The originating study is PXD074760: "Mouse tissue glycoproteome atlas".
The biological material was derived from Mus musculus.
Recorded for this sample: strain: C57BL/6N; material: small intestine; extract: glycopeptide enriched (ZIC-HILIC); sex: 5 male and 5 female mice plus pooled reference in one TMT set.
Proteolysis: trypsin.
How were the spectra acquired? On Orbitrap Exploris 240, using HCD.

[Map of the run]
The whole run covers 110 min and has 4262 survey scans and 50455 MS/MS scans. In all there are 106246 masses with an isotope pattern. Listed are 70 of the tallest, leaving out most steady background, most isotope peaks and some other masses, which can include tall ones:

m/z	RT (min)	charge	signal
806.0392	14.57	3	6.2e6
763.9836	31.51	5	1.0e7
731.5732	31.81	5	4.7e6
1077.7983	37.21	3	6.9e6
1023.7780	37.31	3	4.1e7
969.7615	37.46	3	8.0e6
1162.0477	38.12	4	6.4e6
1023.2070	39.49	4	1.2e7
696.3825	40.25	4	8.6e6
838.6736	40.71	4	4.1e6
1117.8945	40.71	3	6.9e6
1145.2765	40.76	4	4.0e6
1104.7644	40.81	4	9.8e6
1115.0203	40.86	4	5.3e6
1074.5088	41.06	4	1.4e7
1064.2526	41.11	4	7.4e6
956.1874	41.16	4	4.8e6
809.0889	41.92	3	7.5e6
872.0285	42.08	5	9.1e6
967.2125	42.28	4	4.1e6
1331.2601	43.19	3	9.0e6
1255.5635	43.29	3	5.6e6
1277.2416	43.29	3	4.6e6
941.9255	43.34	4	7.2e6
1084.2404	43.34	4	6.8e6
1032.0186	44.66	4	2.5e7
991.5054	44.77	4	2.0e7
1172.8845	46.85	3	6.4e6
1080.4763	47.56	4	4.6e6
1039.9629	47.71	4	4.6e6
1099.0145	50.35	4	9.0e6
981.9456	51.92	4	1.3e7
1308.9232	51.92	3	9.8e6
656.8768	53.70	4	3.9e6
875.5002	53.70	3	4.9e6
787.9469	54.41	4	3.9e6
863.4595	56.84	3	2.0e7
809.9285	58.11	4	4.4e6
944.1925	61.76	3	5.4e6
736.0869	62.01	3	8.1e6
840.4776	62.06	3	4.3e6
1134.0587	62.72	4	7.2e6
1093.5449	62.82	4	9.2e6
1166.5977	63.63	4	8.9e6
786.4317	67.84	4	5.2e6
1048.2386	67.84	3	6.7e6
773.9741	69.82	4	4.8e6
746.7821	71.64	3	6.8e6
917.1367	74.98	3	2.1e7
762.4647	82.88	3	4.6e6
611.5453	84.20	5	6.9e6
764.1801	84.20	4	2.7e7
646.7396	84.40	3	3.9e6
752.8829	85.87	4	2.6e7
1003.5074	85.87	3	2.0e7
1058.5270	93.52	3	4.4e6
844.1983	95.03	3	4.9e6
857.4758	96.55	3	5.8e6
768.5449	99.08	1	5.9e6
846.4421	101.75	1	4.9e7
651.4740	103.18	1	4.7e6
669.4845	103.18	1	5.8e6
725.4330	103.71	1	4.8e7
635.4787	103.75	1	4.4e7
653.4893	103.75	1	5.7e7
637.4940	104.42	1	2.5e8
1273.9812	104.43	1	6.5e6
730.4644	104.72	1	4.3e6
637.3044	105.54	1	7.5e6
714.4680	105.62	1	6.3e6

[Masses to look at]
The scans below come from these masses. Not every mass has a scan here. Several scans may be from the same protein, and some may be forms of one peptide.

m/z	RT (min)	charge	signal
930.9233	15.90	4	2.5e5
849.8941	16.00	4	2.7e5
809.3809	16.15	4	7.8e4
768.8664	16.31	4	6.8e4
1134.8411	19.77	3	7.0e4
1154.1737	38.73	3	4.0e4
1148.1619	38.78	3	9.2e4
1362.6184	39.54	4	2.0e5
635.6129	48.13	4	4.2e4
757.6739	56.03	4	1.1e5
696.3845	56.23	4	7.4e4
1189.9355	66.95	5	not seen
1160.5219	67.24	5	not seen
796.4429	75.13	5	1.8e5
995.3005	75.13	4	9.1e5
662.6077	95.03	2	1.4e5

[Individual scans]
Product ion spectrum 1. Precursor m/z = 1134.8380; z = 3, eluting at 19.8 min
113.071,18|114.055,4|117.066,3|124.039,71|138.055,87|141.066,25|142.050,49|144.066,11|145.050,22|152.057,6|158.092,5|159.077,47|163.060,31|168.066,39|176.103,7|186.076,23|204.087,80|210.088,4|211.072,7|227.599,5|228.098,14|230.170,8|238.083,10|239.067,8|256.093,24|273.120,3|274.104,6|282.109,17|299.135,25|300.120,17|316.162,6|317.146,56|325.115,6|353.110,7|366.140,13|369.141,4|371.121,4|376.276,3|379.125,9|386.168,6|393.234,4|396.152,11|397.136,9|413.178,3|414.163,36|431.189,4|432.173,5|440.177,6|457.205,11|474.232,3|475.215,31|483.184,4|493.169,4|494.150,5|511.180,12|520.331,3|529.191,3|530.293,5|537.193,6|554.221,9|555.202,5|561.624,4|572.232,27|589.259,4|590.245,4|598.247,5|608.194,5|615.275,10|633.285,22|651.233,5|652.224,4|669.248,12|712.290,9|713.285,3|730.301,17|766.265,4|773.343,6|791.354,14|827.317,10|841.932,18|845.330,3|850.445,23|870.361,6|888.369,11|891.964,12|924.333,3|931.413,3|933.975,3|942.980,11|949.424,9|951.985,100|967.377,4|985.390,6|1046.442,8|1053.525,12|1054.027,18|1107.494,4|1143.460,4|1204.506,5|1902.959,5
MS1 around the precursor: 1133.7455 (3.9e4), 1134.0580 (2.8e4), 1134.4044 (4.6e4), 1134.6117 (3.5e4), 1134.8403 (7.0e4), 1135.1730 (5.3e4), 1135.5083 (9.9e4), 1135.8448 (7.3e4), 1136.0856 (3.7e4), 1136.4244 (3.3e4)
Best match: [+229.1629]-YHSQTYGNGSK[+229.1629] carrying about 1703 Da of N-glycan of unsettled composition, probability 0.90
Source protein: Protein OS-9 (Os9, Q8K2C7)
Explained peaks: 376.276: y1 | 520.331: y3 | 393.234: b1 | 530.293: b2 | 138.055: HexNAc fragment | 144.066: HexNAc fragment | 168.066: HexNAc-2H2O | 186.076: HexNAc-H2O | 204.087: HexNAc | 366.140: HexHexNAc | 850.445: Y0^2+ | 951.985: Y1^2+ | 1053.525: Y2^2+ | 1902.959: Y1 | 299.135: int SQT-H2O | 317.146: int SQT | 230.170: whole tag | 1054.027: Y2^2+ iso1

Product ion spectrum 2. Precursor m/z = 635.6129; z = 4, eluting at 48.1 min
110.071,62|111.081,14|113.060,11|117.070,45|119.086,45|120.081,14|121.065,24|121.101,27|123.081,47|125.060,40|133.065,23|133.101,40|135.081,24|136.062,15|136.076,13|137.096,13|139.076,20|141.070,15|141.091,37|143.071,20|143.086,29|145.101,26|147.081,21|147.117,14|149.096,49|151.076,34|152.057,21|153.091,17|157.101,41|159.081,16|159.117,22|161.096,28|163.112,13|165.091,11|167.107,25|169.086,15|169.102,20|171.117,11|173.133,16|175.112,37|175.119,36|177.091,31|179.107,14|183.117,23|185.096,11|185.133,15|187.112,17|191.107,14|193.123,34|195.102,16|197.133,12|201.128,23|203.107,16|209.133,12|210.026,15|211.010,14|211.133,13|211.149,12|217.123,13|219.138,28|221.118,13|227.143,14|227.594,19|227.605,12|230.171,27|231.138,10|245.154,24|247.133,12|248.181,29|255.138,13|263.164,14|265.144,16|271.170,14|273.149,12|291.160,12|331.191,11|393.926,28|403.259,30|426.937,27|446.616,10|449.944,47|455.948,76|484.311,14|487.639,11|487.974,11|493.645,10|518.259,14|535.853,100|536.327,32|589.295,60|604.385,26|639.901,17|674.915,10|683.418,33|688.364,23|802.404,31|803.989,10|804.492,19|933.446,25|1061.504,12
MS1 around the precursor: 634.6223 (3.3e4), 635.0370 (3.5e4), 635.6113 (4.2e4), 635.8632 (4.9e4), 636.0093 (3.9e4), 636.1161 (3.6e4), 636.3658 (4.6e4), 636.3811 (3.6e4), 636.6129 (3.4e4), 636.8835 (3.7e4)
Best match: [+229.1629]-IIAAK[+229.1629]DHASIQMNVAEVDR, probability 0.99
Source protein: Small ribosomal subunit protein eS21 (Rps21, Q9CQR2)
Explained peaks: 175.119: y1 | 518.259: y4 | 589.295: y5 | 688.364: y6 | 802.404: y7 | 933.446: y8 | 1061.504: y9 | 535.853: b6^2+ | 604.385: b7^2+ | 403.259: b7^3+ | 639.901: b8^2+ | 426.937: b8^3+ | 683.418: b9^2+ | 455.948: b9^3+ | 493.645: b10^3+ | 803.989: b11^2+ | 536.327: b11^3+ | 110.071: immonium H | 230.171: whole tag | 804.492: b11^2+ iso1

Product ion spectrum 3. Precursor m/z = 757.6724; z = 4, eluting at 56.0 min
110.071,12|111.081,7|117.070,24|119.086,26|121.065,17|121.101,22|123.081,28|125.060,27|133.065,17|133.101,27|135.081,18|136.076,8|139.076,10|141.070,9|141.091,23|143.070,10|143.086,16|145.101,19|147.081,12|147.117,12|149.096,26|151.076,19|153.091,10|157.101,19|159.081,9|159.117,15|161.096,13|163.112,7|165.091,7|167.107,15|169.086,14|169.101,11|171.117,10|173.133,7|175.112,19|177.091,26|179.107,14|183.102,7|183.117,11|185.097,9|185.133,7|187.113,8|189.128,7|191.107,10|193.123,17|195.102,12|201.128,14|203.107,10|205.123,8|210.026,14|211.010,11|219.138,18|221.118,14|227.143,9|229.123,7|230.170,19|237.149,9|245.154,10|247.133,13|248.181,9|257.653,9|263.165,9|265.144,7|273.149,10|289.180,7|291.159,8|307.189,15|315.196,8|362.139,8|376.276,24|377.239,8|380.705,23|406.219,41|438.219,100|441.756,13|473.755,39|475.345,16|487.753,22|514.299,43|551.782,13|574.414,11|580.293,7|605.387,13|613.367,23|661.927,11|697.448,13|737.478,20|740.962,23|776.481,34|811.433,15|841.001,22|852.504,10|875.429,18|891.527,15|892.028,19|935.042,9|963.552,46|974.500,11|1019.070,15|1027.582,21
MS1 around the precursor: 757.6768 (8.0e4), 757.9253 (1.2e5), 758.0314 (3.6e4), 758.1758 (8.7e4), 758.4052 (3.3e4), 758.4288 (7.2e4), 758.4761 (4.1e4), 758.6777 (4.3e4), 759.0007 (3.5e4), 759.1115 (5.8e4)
Best match: [+229.1629]-FHVM[+15.9949]DVQGSTEASAIK[+229.1629]DYVVK[+229.1629], probability 0.99
Source protein: Protein disulfide-isomerase A4 (Pdia4, P08003)
Explained peaks: 376.276: y1 | 475.345: y2 | 574.414: y3 | 737.478: y4 | 852.504: y5 | 605.387: y6^2+ | 661.927: y7^2+ | 697.448: y8^2+ | 740.962: y9^2+ | 776.481: y10^2+ | 841.001: y11^2+ | 891.527: y12^2+ | 935.042: y13^2+ | 963.552: y14^2+ | 1027.582: y15^2+ | 377.239: b1 | 514.299: b2 | 257.653: b2^2+ | 613.367: b3 | 307.189: b3^2+ | 380.705: b4^2+ | 875.429: b5 | 438.219: b5^2+ | 974.500: b6 | 487.753: b6^2+ | 551.782: b7^2+ | 580.293: b8^2+ | 1019.070: y15-NH3^2+ | 811.433: b5-CH4SO | 362.139: int VM[+15.9949]D | 110.071: immonium H | 136.076: immonium Y | 230.170: whole tag | 892.028: y12^2+ iso1

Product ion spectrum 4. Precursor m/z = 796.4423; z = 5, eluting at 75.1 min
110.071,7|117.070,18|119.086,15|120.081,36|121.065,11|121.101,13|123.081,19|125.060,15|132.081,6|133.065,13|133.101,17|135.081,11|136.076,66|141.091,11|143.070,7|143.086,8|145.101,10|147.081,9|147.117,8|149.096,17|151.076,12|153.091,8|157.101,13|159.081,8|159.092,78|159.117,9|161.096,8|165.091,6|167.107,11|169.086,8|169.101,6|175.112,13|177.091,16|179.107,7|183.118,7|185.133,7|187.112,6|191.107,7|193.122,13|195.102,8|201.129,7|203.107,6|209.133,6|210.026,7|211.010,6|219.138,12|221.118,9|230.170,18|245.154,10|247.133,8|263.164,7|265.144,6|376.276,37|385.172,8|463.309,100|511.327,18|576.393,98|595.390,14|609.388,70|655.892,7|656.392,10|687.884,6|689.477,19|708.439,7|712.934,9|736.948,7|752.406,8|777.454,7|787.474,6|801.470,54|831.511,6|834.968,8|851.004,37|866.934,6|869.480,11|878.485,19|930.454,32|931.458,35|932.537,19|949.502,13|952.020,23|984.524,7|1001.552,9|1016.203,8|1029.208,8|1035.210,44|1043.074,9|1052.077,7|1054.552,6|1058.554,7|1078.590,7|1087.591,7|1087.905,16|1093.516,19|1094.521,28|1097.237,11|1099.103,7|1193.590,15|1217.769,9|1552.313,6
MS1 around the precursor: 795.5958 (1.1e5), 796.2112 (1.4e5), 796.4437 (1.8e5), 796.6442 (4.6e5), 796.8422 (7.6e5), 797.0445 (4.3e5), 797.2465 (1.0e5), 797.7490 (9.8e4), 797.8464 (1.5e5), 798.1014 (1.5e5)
Best match: [+229.1629]-VTYK[+229.1629]APVPTGEVYFADSFDRGSLSGWILSK[+229.1629], probability 0.99
Source protein: Calnexin (Canx, P35564)
Explained peaks: 376.276: y1 | 463.309: y2 | 576.393: y3 | 689.477: y4 | 984.524: y16^2+ | 511.327: b5^2+ | 1217.769: b7 | 609.388: b7^2+ | 708.439: b9^2+ | 736.948: b10^2+ | 801.470: b11^2+ | 851.004: b12^2+ | 932.537: b13^2+ | 1099.103: b16^2+ | 949.502: b22^3+ | 1016.203: b24^3+ | 1552.313: b25^2+ | 1035.210: b25^3+ | 1097.237: b26^3+ | 385.172: int PTGE | 120.081: immonium F | 136.076: immonium Y | 159.092: immonium W | 230.170: whole tag

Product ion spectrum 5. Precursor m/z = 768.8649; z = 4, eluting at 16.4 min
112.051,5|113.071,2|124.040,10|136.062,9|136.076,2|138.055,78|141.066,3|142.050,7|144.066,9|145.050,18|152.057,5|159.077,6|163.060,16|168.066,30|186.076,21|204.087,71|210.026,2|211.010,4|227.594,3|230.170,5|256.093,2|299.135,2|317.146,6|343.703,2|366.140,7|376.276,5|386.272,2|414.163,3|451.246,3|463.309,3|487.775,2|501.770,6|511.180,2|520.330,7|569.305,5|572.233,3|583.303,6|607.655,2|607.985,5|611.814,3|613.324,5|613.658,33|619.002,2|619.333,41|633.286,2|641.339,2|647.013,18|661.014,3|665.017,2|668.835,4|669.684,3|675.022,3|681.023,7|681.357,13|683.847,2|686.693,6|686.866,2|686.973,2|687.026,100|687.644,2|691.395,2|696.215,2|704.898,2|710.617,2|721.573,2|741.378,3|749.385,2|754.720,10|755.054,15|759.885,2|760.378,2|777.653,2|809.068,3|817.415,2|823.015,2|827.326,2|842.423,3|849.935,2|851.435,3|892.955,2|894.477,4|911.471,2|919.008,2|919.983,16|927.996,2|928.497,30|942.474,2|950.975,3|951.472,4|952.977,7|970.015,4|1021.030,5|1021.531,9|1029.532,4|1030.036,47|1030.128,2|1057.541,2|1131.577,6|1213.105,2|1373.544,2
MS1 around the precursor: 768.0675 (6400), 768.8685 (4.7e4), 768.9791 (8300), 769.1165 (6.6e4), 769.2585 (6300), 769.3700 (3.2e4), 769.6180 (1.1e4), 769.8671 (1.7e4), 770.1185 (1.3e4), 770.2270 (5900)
Best match: [+229.1629]-RYHSQTYGNGSK[+229.1629] plus an N-glycan near 1216 Da; its composition is open, probability 0.90
Source protein: Protein OS-9 (Os9, Q8K2C7)
Explained peaks: 376.276: y1 | 463.309: y2 | 520.330: y3 | 691.395: y5 | 386.272: b1 | 343.703: b3^2+ | 451.246: b5^2+ | 501.770: b6^2+ | 583.303: b7^2+ | 611.814: b8^2+ | 668.835: b9^2+ | 138.055: HexNAc fragment | 144.066: HexNAc fragment | 168.066: HexNAc-2H2O | 186.076: HexNAc-H2O | 204.087: HexNAc | 366.140: HexHexNAc | 619.333: Y0^3+ | 687.026: Y1^3+ | 754.720: Y2^3+ | 928.497: Y0^2+ | 1030.036: Y1^2+ | 1131.577: Y2^2+ | 299.135: int SQT-H2O | 317.146: int SQT | 136.076: immonium Y | 230.170: whole tag | 755.054: Y2^3+ iso1

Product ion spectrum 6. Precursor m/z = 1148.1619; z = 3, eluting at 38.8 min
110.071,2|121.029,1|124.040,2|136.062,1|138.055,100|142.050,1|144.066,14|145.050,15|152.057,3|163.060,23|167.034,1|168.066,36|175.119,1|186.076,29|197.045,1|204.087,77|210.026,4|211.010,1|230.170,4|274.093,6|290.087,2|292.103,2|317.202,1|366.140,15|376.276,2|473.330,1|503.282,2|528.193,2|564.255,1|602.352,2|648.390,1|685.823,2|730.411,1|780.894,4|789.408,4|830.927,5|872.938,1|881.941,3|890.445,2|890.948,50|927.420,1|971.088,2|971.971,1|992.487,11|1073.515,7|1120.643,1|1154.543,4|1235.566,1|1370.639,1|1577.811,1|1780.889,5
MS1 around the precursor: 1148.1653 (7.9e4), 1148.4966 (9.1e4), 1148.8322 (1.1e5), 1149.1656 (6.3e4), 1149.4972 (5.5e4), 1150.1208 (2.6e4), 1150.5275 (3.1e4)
Best match: [+229.1629]-SWVQGNLTAC[+57.0215]GR with an N-glycan of about 1865 Da, composition not settled, probability 0.90
Source protein: Torsin-2A (Tor2a, Q8R1J9)
Explained peaks: 175.119: y1 | 564.255: y5 | 317.202: b1 | 503.282: b2 | 602.352: b3 | 730.411: b4 | 138.055: HexNAc fragment | 144.066: HexNAc fragment | 168.066: HexNAc-2H2O | 186.076: HexNAc-H2O | 204.087: HexNAc | 366.140: HexHexNAc | 528.193: Hex2HexNAc | 789.408: Y0^2+ | 890.948: Y1^2+ | 992.487: Y2^2+ | 1073.515: Y3^2+ | 1154.543: Y4^2+ | 1235.566: Y5^2+ | 1577.811: Y0 | 1780.889: Y1 | 230.170: whole tag

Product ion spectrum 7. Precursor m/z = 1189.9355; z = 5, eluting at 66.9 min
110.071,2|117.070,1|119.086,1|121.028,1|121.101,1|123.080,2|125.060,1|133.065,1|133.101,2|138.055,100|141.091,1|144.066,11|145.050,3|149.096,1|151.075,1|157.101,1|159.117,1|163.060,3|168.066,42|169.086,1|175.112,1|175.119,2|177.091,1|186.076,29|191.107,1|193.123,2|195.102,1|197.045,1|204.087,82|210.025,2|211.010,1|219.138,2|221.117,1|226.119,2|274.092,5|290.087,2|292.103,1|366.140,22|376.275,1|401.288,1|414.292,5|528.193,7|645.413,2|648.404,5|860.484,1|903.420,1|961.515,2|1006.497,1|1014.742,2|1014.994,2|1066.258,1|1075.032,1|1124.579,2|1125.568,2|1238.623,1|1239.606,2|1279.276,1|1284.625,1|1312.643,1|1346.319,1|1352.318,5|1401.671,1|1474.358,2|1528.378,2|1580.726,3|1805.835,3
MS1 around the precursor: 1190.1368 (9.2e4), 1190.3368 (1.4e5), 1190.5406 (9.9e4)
Best match: [+229.1629]-AIPHPDFNMSLLNEHTPQPEDDYSNDLMLLR, glycosylated (about 2093 Da of glycan, composition uncertain), taking the precursor as the M+1 isotope peak, probability 0.90
Source protein: Kallikrein 1-related peptidase-like b4 (Klk1b4, P00757) (or a close relative)
Explained peaks: 175.119: y1 | 401.288: y3 | 645.413: y5 | 961.515: y8 | 1124.579: y9 | 1239.606: y10 | 1580.726: y13 | 1805.835: y15 | 903.420: y15^2+ | 414.292: b2 | 648.404: b4 | 860.484: b6 | 138.055: HexNAc fragment | 144.066: HexNAc fragment | 168.066: HexNAc-2H2O | 186.076: HexNAc-H2O | 204.087: HexNAc | 366.140: HexHexNAc | 528.193: Hex2HexNAc | 1284.625: Y0^3+ | 1352.318: Y1^3+ | 226.119: int PQ | 110.071: immonium H

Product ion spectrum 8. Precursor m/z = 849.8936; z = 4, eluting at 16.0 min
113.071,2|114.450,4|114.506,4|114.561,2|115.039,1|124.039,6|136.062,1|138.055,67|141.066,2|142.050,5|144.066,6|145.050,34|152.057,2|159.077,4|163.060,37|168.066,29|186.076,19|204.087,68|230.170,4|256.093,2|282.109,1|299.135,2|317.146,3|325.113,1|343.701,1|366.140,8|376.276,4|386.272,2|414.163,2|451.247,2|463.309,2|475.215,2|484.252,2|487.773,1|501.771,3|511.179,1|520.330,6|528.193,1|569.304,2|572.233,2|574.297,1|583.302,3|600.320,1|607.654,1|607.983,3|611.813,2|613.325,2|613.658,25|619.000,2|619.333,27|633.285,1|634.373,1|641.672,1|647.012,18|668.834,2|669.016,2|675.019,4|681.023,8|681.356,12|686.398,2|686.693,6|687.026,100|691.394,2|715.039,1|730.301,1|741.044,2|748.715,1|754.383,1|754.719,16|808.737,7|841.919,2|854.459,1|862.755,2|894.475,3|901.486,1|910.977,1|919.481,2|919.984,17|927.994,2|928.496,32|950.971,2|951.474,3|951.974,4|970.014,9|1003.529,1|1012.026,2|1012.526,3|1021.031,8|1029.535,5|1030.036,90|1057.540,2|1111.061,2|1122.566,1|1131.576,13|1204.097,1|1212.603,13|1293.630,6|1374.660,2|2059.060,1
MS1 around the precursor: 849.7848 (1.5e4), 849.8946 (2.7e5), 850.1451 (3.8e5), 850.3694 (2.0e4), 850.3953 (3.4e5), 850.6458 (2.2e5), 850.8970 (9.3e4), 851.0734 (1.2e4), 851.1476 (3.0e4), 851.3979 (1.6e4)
Best match: [+229.1629]-RYHSQTYGNGSK[+229.1629] with an N-glycan of about 1541 Da, composition not settled, probability 0.90
Source protein: Protein OS-9 (Os9, Q8K2C7)
Explained peaks: 376.276: y1 | 463.309: y2 | 520.330: y3 | 634.373: y4 | 691.394: y5 | 854.459: y6 | 386.272: b1 | 686.398: b3 | 343.701: b3^2+ | 901.486: b5 | 451.247: b5^2+ | 501.771: b6^2+ | 583.302: b7^2+ | 611.813: b8^2+ | 668.834: b9^2+ | 574.297: b7-H2O^2+ | 138.055: HexNAc fragment | 144.066: HexNAc fragment | 168.066: HexNAc-2H2O | 186.076: HexNAc-H2O | 204.087: HexNAc | 366.140: HexHexNAc | 528.193: Hex2HexNAc | 619.333: Y0^3+ | 687.026: Y1^3+ | 754.719: Y2^3+ | 808.737: Y3^3+ | 862.755: Y4^3+ | 928.496: Y0^2+ | 1030.036: Y1^2+ | 1131.576: Y2^2+ | 1212.603: Y3^2+ | 1293.630: Y4^2+ | 1374.660: Y5^2+ | 2059.060: Y1 | 299.135: int SQT-H2O | 317.146: int SQT | 230.170: whole tag

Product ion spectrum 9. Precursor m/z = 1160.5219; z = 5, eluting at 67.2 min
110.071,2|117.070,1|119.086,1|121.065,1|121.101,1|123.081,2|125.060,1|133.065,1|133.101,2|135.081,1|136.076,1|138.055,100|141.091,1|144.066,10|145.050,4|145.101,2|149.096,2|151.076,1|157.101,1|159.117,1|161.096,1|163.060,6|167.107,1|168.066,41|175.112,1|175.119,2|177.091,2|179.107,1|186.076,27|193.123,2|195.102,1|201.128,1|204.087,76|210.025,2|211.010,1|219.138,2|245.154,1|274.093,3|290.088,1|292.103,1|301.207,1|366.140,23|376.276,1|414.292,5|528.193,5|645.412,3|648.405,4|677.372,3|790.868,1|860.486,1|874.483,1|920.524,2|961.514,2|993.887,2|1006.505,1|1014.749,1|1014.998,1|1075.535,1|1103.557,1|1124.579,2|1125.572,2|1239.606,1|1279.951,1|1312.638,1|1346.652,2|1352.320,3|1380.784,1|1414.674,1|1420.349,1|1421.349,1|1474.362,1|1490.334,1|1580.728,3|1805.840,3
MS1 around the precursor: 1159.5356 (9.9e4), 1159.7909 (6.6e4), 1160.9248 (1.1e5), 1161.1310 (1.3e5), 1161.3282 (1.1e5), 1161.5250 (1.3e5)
Best match: unidentified

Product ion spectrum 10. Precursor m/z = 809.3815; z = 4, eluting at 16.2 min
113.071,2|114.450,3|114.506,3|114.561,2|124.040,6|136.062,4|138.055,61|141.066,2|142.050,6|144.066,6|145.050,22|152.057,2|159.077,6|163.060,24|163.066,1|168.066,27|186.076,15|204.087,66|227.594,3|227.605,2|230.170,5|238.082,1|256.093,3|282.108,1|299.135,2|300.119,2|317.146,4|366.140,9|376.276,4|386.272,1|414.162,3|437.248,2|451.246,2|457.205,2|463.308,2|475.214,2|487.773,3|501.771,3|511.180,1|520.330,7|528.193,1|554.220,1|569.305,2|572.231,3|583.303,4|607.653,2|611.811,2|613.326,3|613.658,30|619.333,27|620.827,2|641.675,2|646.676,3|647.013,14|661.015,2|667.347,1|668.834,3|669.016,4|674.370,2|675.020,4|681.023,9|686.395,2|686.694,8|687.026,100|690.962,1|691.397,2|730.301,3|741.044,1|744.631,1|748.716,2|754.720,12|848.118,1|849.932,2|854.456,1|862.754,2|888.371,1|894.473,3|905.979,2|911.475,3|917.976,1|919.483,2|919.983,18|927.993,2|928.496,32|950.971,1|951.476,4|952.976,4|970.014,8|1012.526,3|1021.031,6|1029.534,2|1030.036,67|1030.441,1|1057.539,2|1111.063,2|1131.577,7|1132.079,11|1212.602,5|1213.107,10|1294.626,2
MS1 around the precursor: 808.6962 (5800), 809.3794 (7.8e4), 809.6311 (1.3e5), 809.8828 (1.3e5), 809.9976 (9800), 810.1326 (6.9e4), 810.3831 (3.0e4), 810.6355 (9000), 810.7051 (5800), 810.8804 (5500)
Best match: [+229.1629]-RYHSQTYGNGSK[+229.1629] plus an N-glycan near 1379 Da; its composition is open, probability 0.90
Source protein: Protein OS-9 (Os9, Q8K2C7)
Explained peaks: 376.276: y1 | 463.308: y2 | 520.330: y3 | 691.397: y5 | 854.456: y6 | 386.272: b1 | 686.395: b3 | 451.246: b5^2+ | 501.771: b6^2+ | 583.303: b7^2+ | 611.811: b8^2+ | 668.834: b9^2+ | 674.370: y5-NH3 | 138.055: HexNAc fragment | 144.066: HexNAc fragment | 168.066: HexNAc-2H2O | 186.076: HexNAc-H2O | 204.087: HexNAc | 366.140: HexHexNAc | 528.193: Hex2HexNAc | 619.333: Y0^3+ | 687.026: Y1^3+ | 754.720: Y2^3+ | 862.754: Y4^3+ | 928.496: Y0^2+ | 1030.036: Y1^2+ | 1131.577: Y2^2+ | 1212.602: Y3^2+ | 299.135: int SQT-H2O | 317.146: int SQT | 230.170: whole tag | 1132.079: Y2^2+ iso1 | 1213.107: Y3^2+ iso1

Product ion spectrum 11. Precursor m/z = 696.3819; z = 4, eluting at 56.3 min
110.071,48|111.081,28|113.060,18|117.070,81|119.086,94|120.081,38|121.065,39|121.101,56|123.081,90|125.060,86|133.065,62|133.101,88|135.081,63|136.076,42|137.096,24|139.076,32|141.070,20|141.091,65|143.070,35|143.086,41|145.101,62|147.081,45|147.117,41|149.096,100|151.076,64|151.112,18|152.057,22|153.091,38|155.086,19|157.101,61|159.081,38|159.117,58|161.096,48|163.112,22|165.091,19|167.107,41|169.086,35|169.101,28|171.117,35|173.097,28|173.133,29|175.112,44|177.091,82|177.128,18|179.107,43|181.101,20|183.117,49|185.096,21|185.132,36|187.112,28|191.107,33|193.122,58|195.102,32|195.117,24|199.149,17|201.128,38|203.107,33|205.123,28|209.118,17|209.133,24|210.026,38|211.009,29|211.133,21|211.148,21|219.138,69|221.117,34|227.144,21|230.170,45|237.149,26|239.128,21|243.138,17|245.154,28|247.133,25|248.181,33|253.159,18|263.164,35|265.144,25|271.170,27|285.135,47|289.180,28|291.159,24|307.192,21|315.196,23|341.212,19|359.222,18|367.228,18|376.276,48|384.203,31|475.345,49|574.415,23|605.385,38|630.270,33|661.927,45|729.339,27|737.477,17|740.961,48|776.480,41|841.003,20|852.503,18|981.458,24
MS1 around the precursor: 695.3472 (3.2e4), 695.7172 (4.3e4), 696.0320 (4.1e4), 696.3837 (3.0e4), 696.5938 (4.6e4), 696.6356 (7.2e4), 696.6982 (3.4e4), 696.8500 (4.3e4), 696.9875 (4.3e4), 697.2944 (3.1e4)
Against scan 3, the neutral mass is about 245.16 Da lighter. The peaks in common include scan 3's y3, y4, y5, y6^2+, y7^2+, y9^2+, y10^2+ and y11^2+. Shifted by that mass: scan 3's b5 to 630.270, b6 to 729.339.
Best match: FHVMDVQGSTEASAIK[+229.1629]DYVVK[+229.1629], probability 0.99
Source protein: Protein disulfide-isomerase A4 (Pdia4, P08003)
Explained peaks: 376.276: y1 | 475.345: y2 | 574.415: y3 | 737.477: y4 | 852.503: y5 | 605.385: y6^2+ | 661.927: y7^2+ | 740.961: y9^2+ | 776.480: y10^2+ | 841.003: y11^2+ | 285.135: b2 | 143.070: b2^2+ | 384.203: b3 | 630.270: b5 | 729.339: b6 | 110.071: immonium H | 120.081: immonium F | 136.076: immonium Y | 230.170: whole tag

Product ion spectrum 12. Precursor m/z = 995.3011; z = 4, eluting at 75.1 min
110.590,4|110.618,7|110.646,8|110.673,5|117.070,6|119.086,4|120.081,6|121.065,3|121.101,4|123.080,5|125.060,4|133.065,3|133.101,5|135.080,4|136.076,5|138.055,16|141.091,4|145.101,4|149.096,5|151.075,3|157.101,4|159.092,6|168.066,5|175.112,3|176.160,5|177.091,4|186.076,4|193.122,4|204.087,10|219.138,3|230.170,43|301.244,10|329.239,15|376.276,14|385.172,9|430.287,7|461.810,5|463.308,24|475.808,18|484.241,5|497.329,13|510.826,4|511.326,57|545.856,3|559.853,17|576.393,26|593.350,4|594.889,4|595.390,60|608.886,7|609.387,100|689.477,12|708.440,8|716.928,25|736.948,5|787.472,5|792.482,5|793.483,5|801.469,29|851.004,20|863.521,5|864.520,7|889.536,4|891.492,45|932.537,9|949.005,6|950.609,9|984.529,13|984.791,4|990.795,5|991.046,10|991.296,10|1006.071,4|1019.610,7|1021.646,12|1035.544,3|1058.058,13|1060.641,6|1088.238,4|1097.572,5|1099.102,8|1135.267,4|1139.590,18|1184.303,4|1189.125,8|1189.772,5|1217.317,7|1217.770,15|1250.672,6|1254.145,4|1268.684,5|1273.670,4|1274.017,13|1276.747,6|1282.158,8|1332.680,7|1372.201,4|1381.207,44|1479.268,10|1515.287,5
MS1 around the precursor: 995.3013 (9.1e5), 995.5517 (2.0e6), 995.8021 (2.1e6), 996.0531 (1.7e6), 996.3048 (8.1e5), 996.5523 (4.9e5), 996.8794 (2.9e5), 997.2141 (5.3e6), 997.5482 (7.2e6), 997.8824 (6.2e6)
Same neutral mass as scan 4, in a different charge state and at about the same time. Recurring here: that scan's b12^2+, b13^2+, b16^2+, y1, y2, y3, y4 and y16^2+.
Best match: [+229.1629]-VTYK[+229.1629]APVPTGEVYFADSFDRGSLSGWILSK[+229.1629], probability 0.99
Source protein: Calnexin (Canx, P35564)
Explained peaks: 376.276: y1 | 463.308: y2 | 576.393: y3 | 689.477: y4 | 1019.610: y7 | 1276.747: y10 | 716.928: y11^2+ | 891.492: y14^2+ | 949.005: y15^2+ | 984.529: y16^2+ | 1058.058: y17^2+ | 1139.590: y18^2+ | 1189.125: y19^2+ | 1282.158: y21^2+ | 1332.680: y22^2+ | 1381.207: y23^2+ | 1479.268: y25^2+ | 1217.317: y29^3+ | 329.239: b1 | 430.287: b2 | 593.350: b3 | 950.609: b4 | 475.808: b4^2+ | 1021.646: b5 | 511.326: b5^2+ | 559.853: b6^2+ | 1217.770: b7 | 609.387: b7^2+ | 708.440: b9^2+ | 736.948: b10^2+ | 801.469: b11^2+ | 851.004: b12^2+ | 932.537: b13^2+ | 1006.071: b14^2+ | 1099.102: b16^2+ | 1273.670: b19^2+ | 1372.201: y23-H2O^2+ | 1515.287: b24-NH3^2+ | 301.244: a1 | 1189.772: a7 | 990.795: precursor-H2O^4+ | 991.046: precursor-NH3^4+ | 385.172: int PTGE | 484.241: int PTGEV | 120.081: immonium F | 136.076: immonium Y | 159.092: immonium W | 230.170: whole tag | 991.296: precursor-NH3^4+ iso1

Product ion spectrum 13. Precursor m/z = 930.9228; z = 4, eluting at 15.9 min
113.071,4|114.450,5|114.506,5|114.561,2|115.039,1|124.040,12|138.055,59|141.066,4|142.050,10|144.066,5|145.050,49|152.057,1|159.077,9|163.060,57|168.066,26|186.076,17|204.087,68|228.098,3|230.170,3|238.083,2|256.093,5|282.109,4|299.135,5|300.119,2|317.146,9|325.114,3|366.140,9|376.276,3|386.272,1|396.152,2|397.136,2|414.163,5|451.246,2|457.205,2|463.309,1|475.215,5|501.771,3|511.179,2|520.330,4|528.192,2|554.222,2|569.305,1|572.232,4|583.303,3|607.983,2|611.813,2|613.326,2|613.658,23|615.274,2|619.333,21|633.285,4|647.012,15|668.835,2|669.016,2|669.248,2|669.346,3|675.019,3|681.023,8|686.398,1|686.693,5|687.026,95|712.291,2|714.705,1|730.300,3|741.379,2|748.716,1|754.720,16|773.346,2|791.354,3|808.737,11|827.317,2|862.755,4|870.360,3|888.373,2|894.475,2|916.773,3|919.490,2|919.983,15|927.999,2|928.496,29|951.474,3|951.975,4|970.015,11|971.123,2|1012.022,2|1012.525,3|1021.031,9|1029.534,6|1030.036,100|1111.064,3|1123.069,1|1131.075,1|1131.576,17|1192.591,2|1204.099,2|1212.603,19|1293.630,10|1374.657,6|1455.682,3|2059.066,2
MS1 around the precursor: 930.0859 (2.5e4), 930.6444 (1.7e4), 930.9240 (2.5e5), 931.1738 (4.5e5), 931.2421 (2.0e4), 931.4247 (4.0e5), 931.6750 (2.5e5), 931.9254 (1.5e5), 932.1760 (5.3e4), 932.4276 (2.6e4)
Best match: [+229.1629]-RYHSQTYGNGSK[+229.1629] with an N-glycan of about 1865 Da, composition not settled, probability 0.90
Source protein: Protein OS-9 (Os9, Q8K2C7)
Explained peaks: 376.276: y1 | 463.309: y2 | 520.330: y3 | 386.272: b1 | 686.398: b3 | 451.246: b5^2+ | 501.771: b6^2+ | 583.303: b7^2+ | 611.813: b8^2+ | 668.835: b9^2+ | 138.055: HexNAc fragment | 144.066: HexNAc fragment | 168.066: HexNAc-2H2O | 186.076: HexNAc-H2O | 204.087: HexNAc | 366.140: HexHexNAc | 528.192: Hex2HexNAc | 619.333: Y0^3+ | 687.026: Y1^3+ | 754.720: Y2^3+ | 808.737: Y3^3+ | 862.755: Y4^3+ | 916.773: Y5^3+ | 928.496: Y0^2+ | 1030.036: Y1^2+ | 1131.576: Y2^2+ | 1212.603: Y3^2+ | 1293.630: Y4^2+ | 1374.657: Y5^2+ | 2059.066: Y1 | 299.135: int SQT-H2O | 317.146: int SQT | 230.170: whole tag

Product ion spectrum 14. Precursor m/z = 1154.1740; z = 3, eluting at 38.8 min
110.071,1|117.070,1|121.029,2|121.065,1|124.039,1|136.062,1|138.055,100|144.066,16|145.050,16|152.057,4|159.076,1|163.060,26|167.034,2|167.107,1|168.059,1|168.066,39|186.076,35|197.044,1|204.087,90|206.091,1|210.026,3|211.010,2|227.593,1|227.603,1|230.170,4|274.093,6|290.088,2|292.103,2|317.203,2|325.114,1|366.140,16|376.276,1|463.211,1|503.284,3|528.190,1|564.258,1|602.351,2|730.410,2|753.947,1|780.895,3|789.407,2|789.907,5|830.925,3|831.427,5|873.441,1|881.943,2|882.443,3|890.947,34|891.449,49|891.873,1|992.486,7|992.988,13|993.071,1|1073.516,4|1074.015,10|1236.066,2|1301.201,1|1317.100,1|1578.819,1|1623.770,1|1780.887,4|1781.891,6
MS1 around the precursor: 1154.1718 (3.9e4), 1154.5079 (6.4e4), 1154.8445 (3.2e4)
Best match: [+229.1629]-SWVQGNLTAC[+57.0215]GR carrying about 1882 Da of N-glycan of unsettled composition, taking the precursor as the M+1 isotope peak, probability 0.90
Source protein: Torsin-2A (Tor2a, Q8R1J9)
Explained peaks: 463.211: y4 | 564.258: y5 | 317.203: b1 | 503.284: b2 | 602.351: b3 | 730.410: b4 | 138.055: HexNAc fragment | 144.066: HexNAc fragment | 168.066: HexNAc-2H2O | 186.076: HexNAc-H2O | 204.087: HexNAc | 274.093: NeuAc-H2O | 292.103: NeuAc | 366.140: HexHexNAc | 528.190: Hex2HexNAc | 789.407: Y0^2+ | 890.947: Y1^2+ | 992.486: Y2^2+ | 1073.516: Y3^2+ | 1780.887: Y1 | 230.170: whole tag | 891.449: Y1^2+ iso1 | 992.988: Y2^2+ iso1 | 1074.015: Y3^2+ iso1 | 1781.891: Y1 iso1

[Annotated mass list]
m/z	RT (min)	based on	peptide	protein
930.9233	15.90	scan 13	[+229.1629]-RYHSQTYGNGSK[+229.1629] carrying about 1865 Da of N-glycan of unsettled composition	Os9
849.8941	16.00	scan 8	[+229.1629]-RYHSQTYGNGSK[+229.1629] with an N-glycan of about 1541 Da, composition not settled	Os9
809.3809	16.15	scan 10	[+229.1629]-RYHSQTYGNGSK[+229.1629] carrying about 1379 Da of N-glycan of unsettled composition	Os9
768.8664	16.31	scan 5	[+229.1629]-RYHSQTYGNGSK[+229.1629] carrying about 1216 Da of N-glycan of unsettled composition	Os9
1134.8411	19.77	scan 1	[+229.1629]-YHSQTYGNGSK[+229.1629] with an N-glycan of about 1703 Da, composition not settled	Os9
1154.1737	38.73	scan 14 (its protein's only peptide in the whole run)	[+229.1629]-SWVQGNLTAC[+57.0215]GR carrying about 1882 Da of N-glycan of unsettled composition, taking the precursor as the M+1 isotope peak	Tor2a (rests on one peptide)
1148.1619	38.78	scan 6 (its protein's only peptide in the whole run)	[+229.1629]-SWVQGNLTAC[+57.0215]GR plus an N-glycan near 1865 Da; its composition is open	Tor2a (rests on one peptide)
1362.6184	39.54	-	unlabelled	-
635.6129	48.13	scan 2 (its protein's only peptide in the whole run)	[+229.1629]-IIAAK[+229.1629]DHASIQMNVAEVDR	Rps21 (rests on one peptide)
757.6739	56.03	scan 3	[+229.1629]-FHVM[+15.9949]DVQGSTEASAIK[+229.1629]DYVVK[+229.1629]	Pdia4
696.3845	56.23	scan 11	FHVMDVQGSTEASAIK[+229.1629]DYVVK[+229.1629]	Pdia4
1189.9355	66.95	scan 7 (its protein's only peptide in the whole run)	[+229.1629]-AIPHPDFNMSLLNEHTPQPEDDYSNDLMLLR, glycosylated (about 2093 Da of glycan, composition uncertain), taking the precursor as the M+1 isotope peak	Klk1b4 (or a close relative) (rests on one peptide)
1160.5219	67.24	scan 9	unlabelled	-
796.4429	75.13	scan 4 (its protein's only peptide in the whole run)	[+229.1629]-VTYK[+229.1629]APVPTGEVYFADSFDRGSLSGWILSK[+229.1629]	Canx (rests on one peptide)
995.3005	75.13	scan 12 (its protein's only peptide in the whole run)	[+229.1629]-VTYK[+229.1629]APVPTGEVYFADSFDRGSLSGWILSK[+229.1629]	Canx (rests on one peptide)
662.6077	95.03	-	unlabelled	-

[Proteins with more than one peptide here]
- Scans 1, 5, 8, 10 and 13: 2 peptides of Protein OS-9 (Os9, Q8K2C7). These scans cover residues 169-180 of its 672 residues.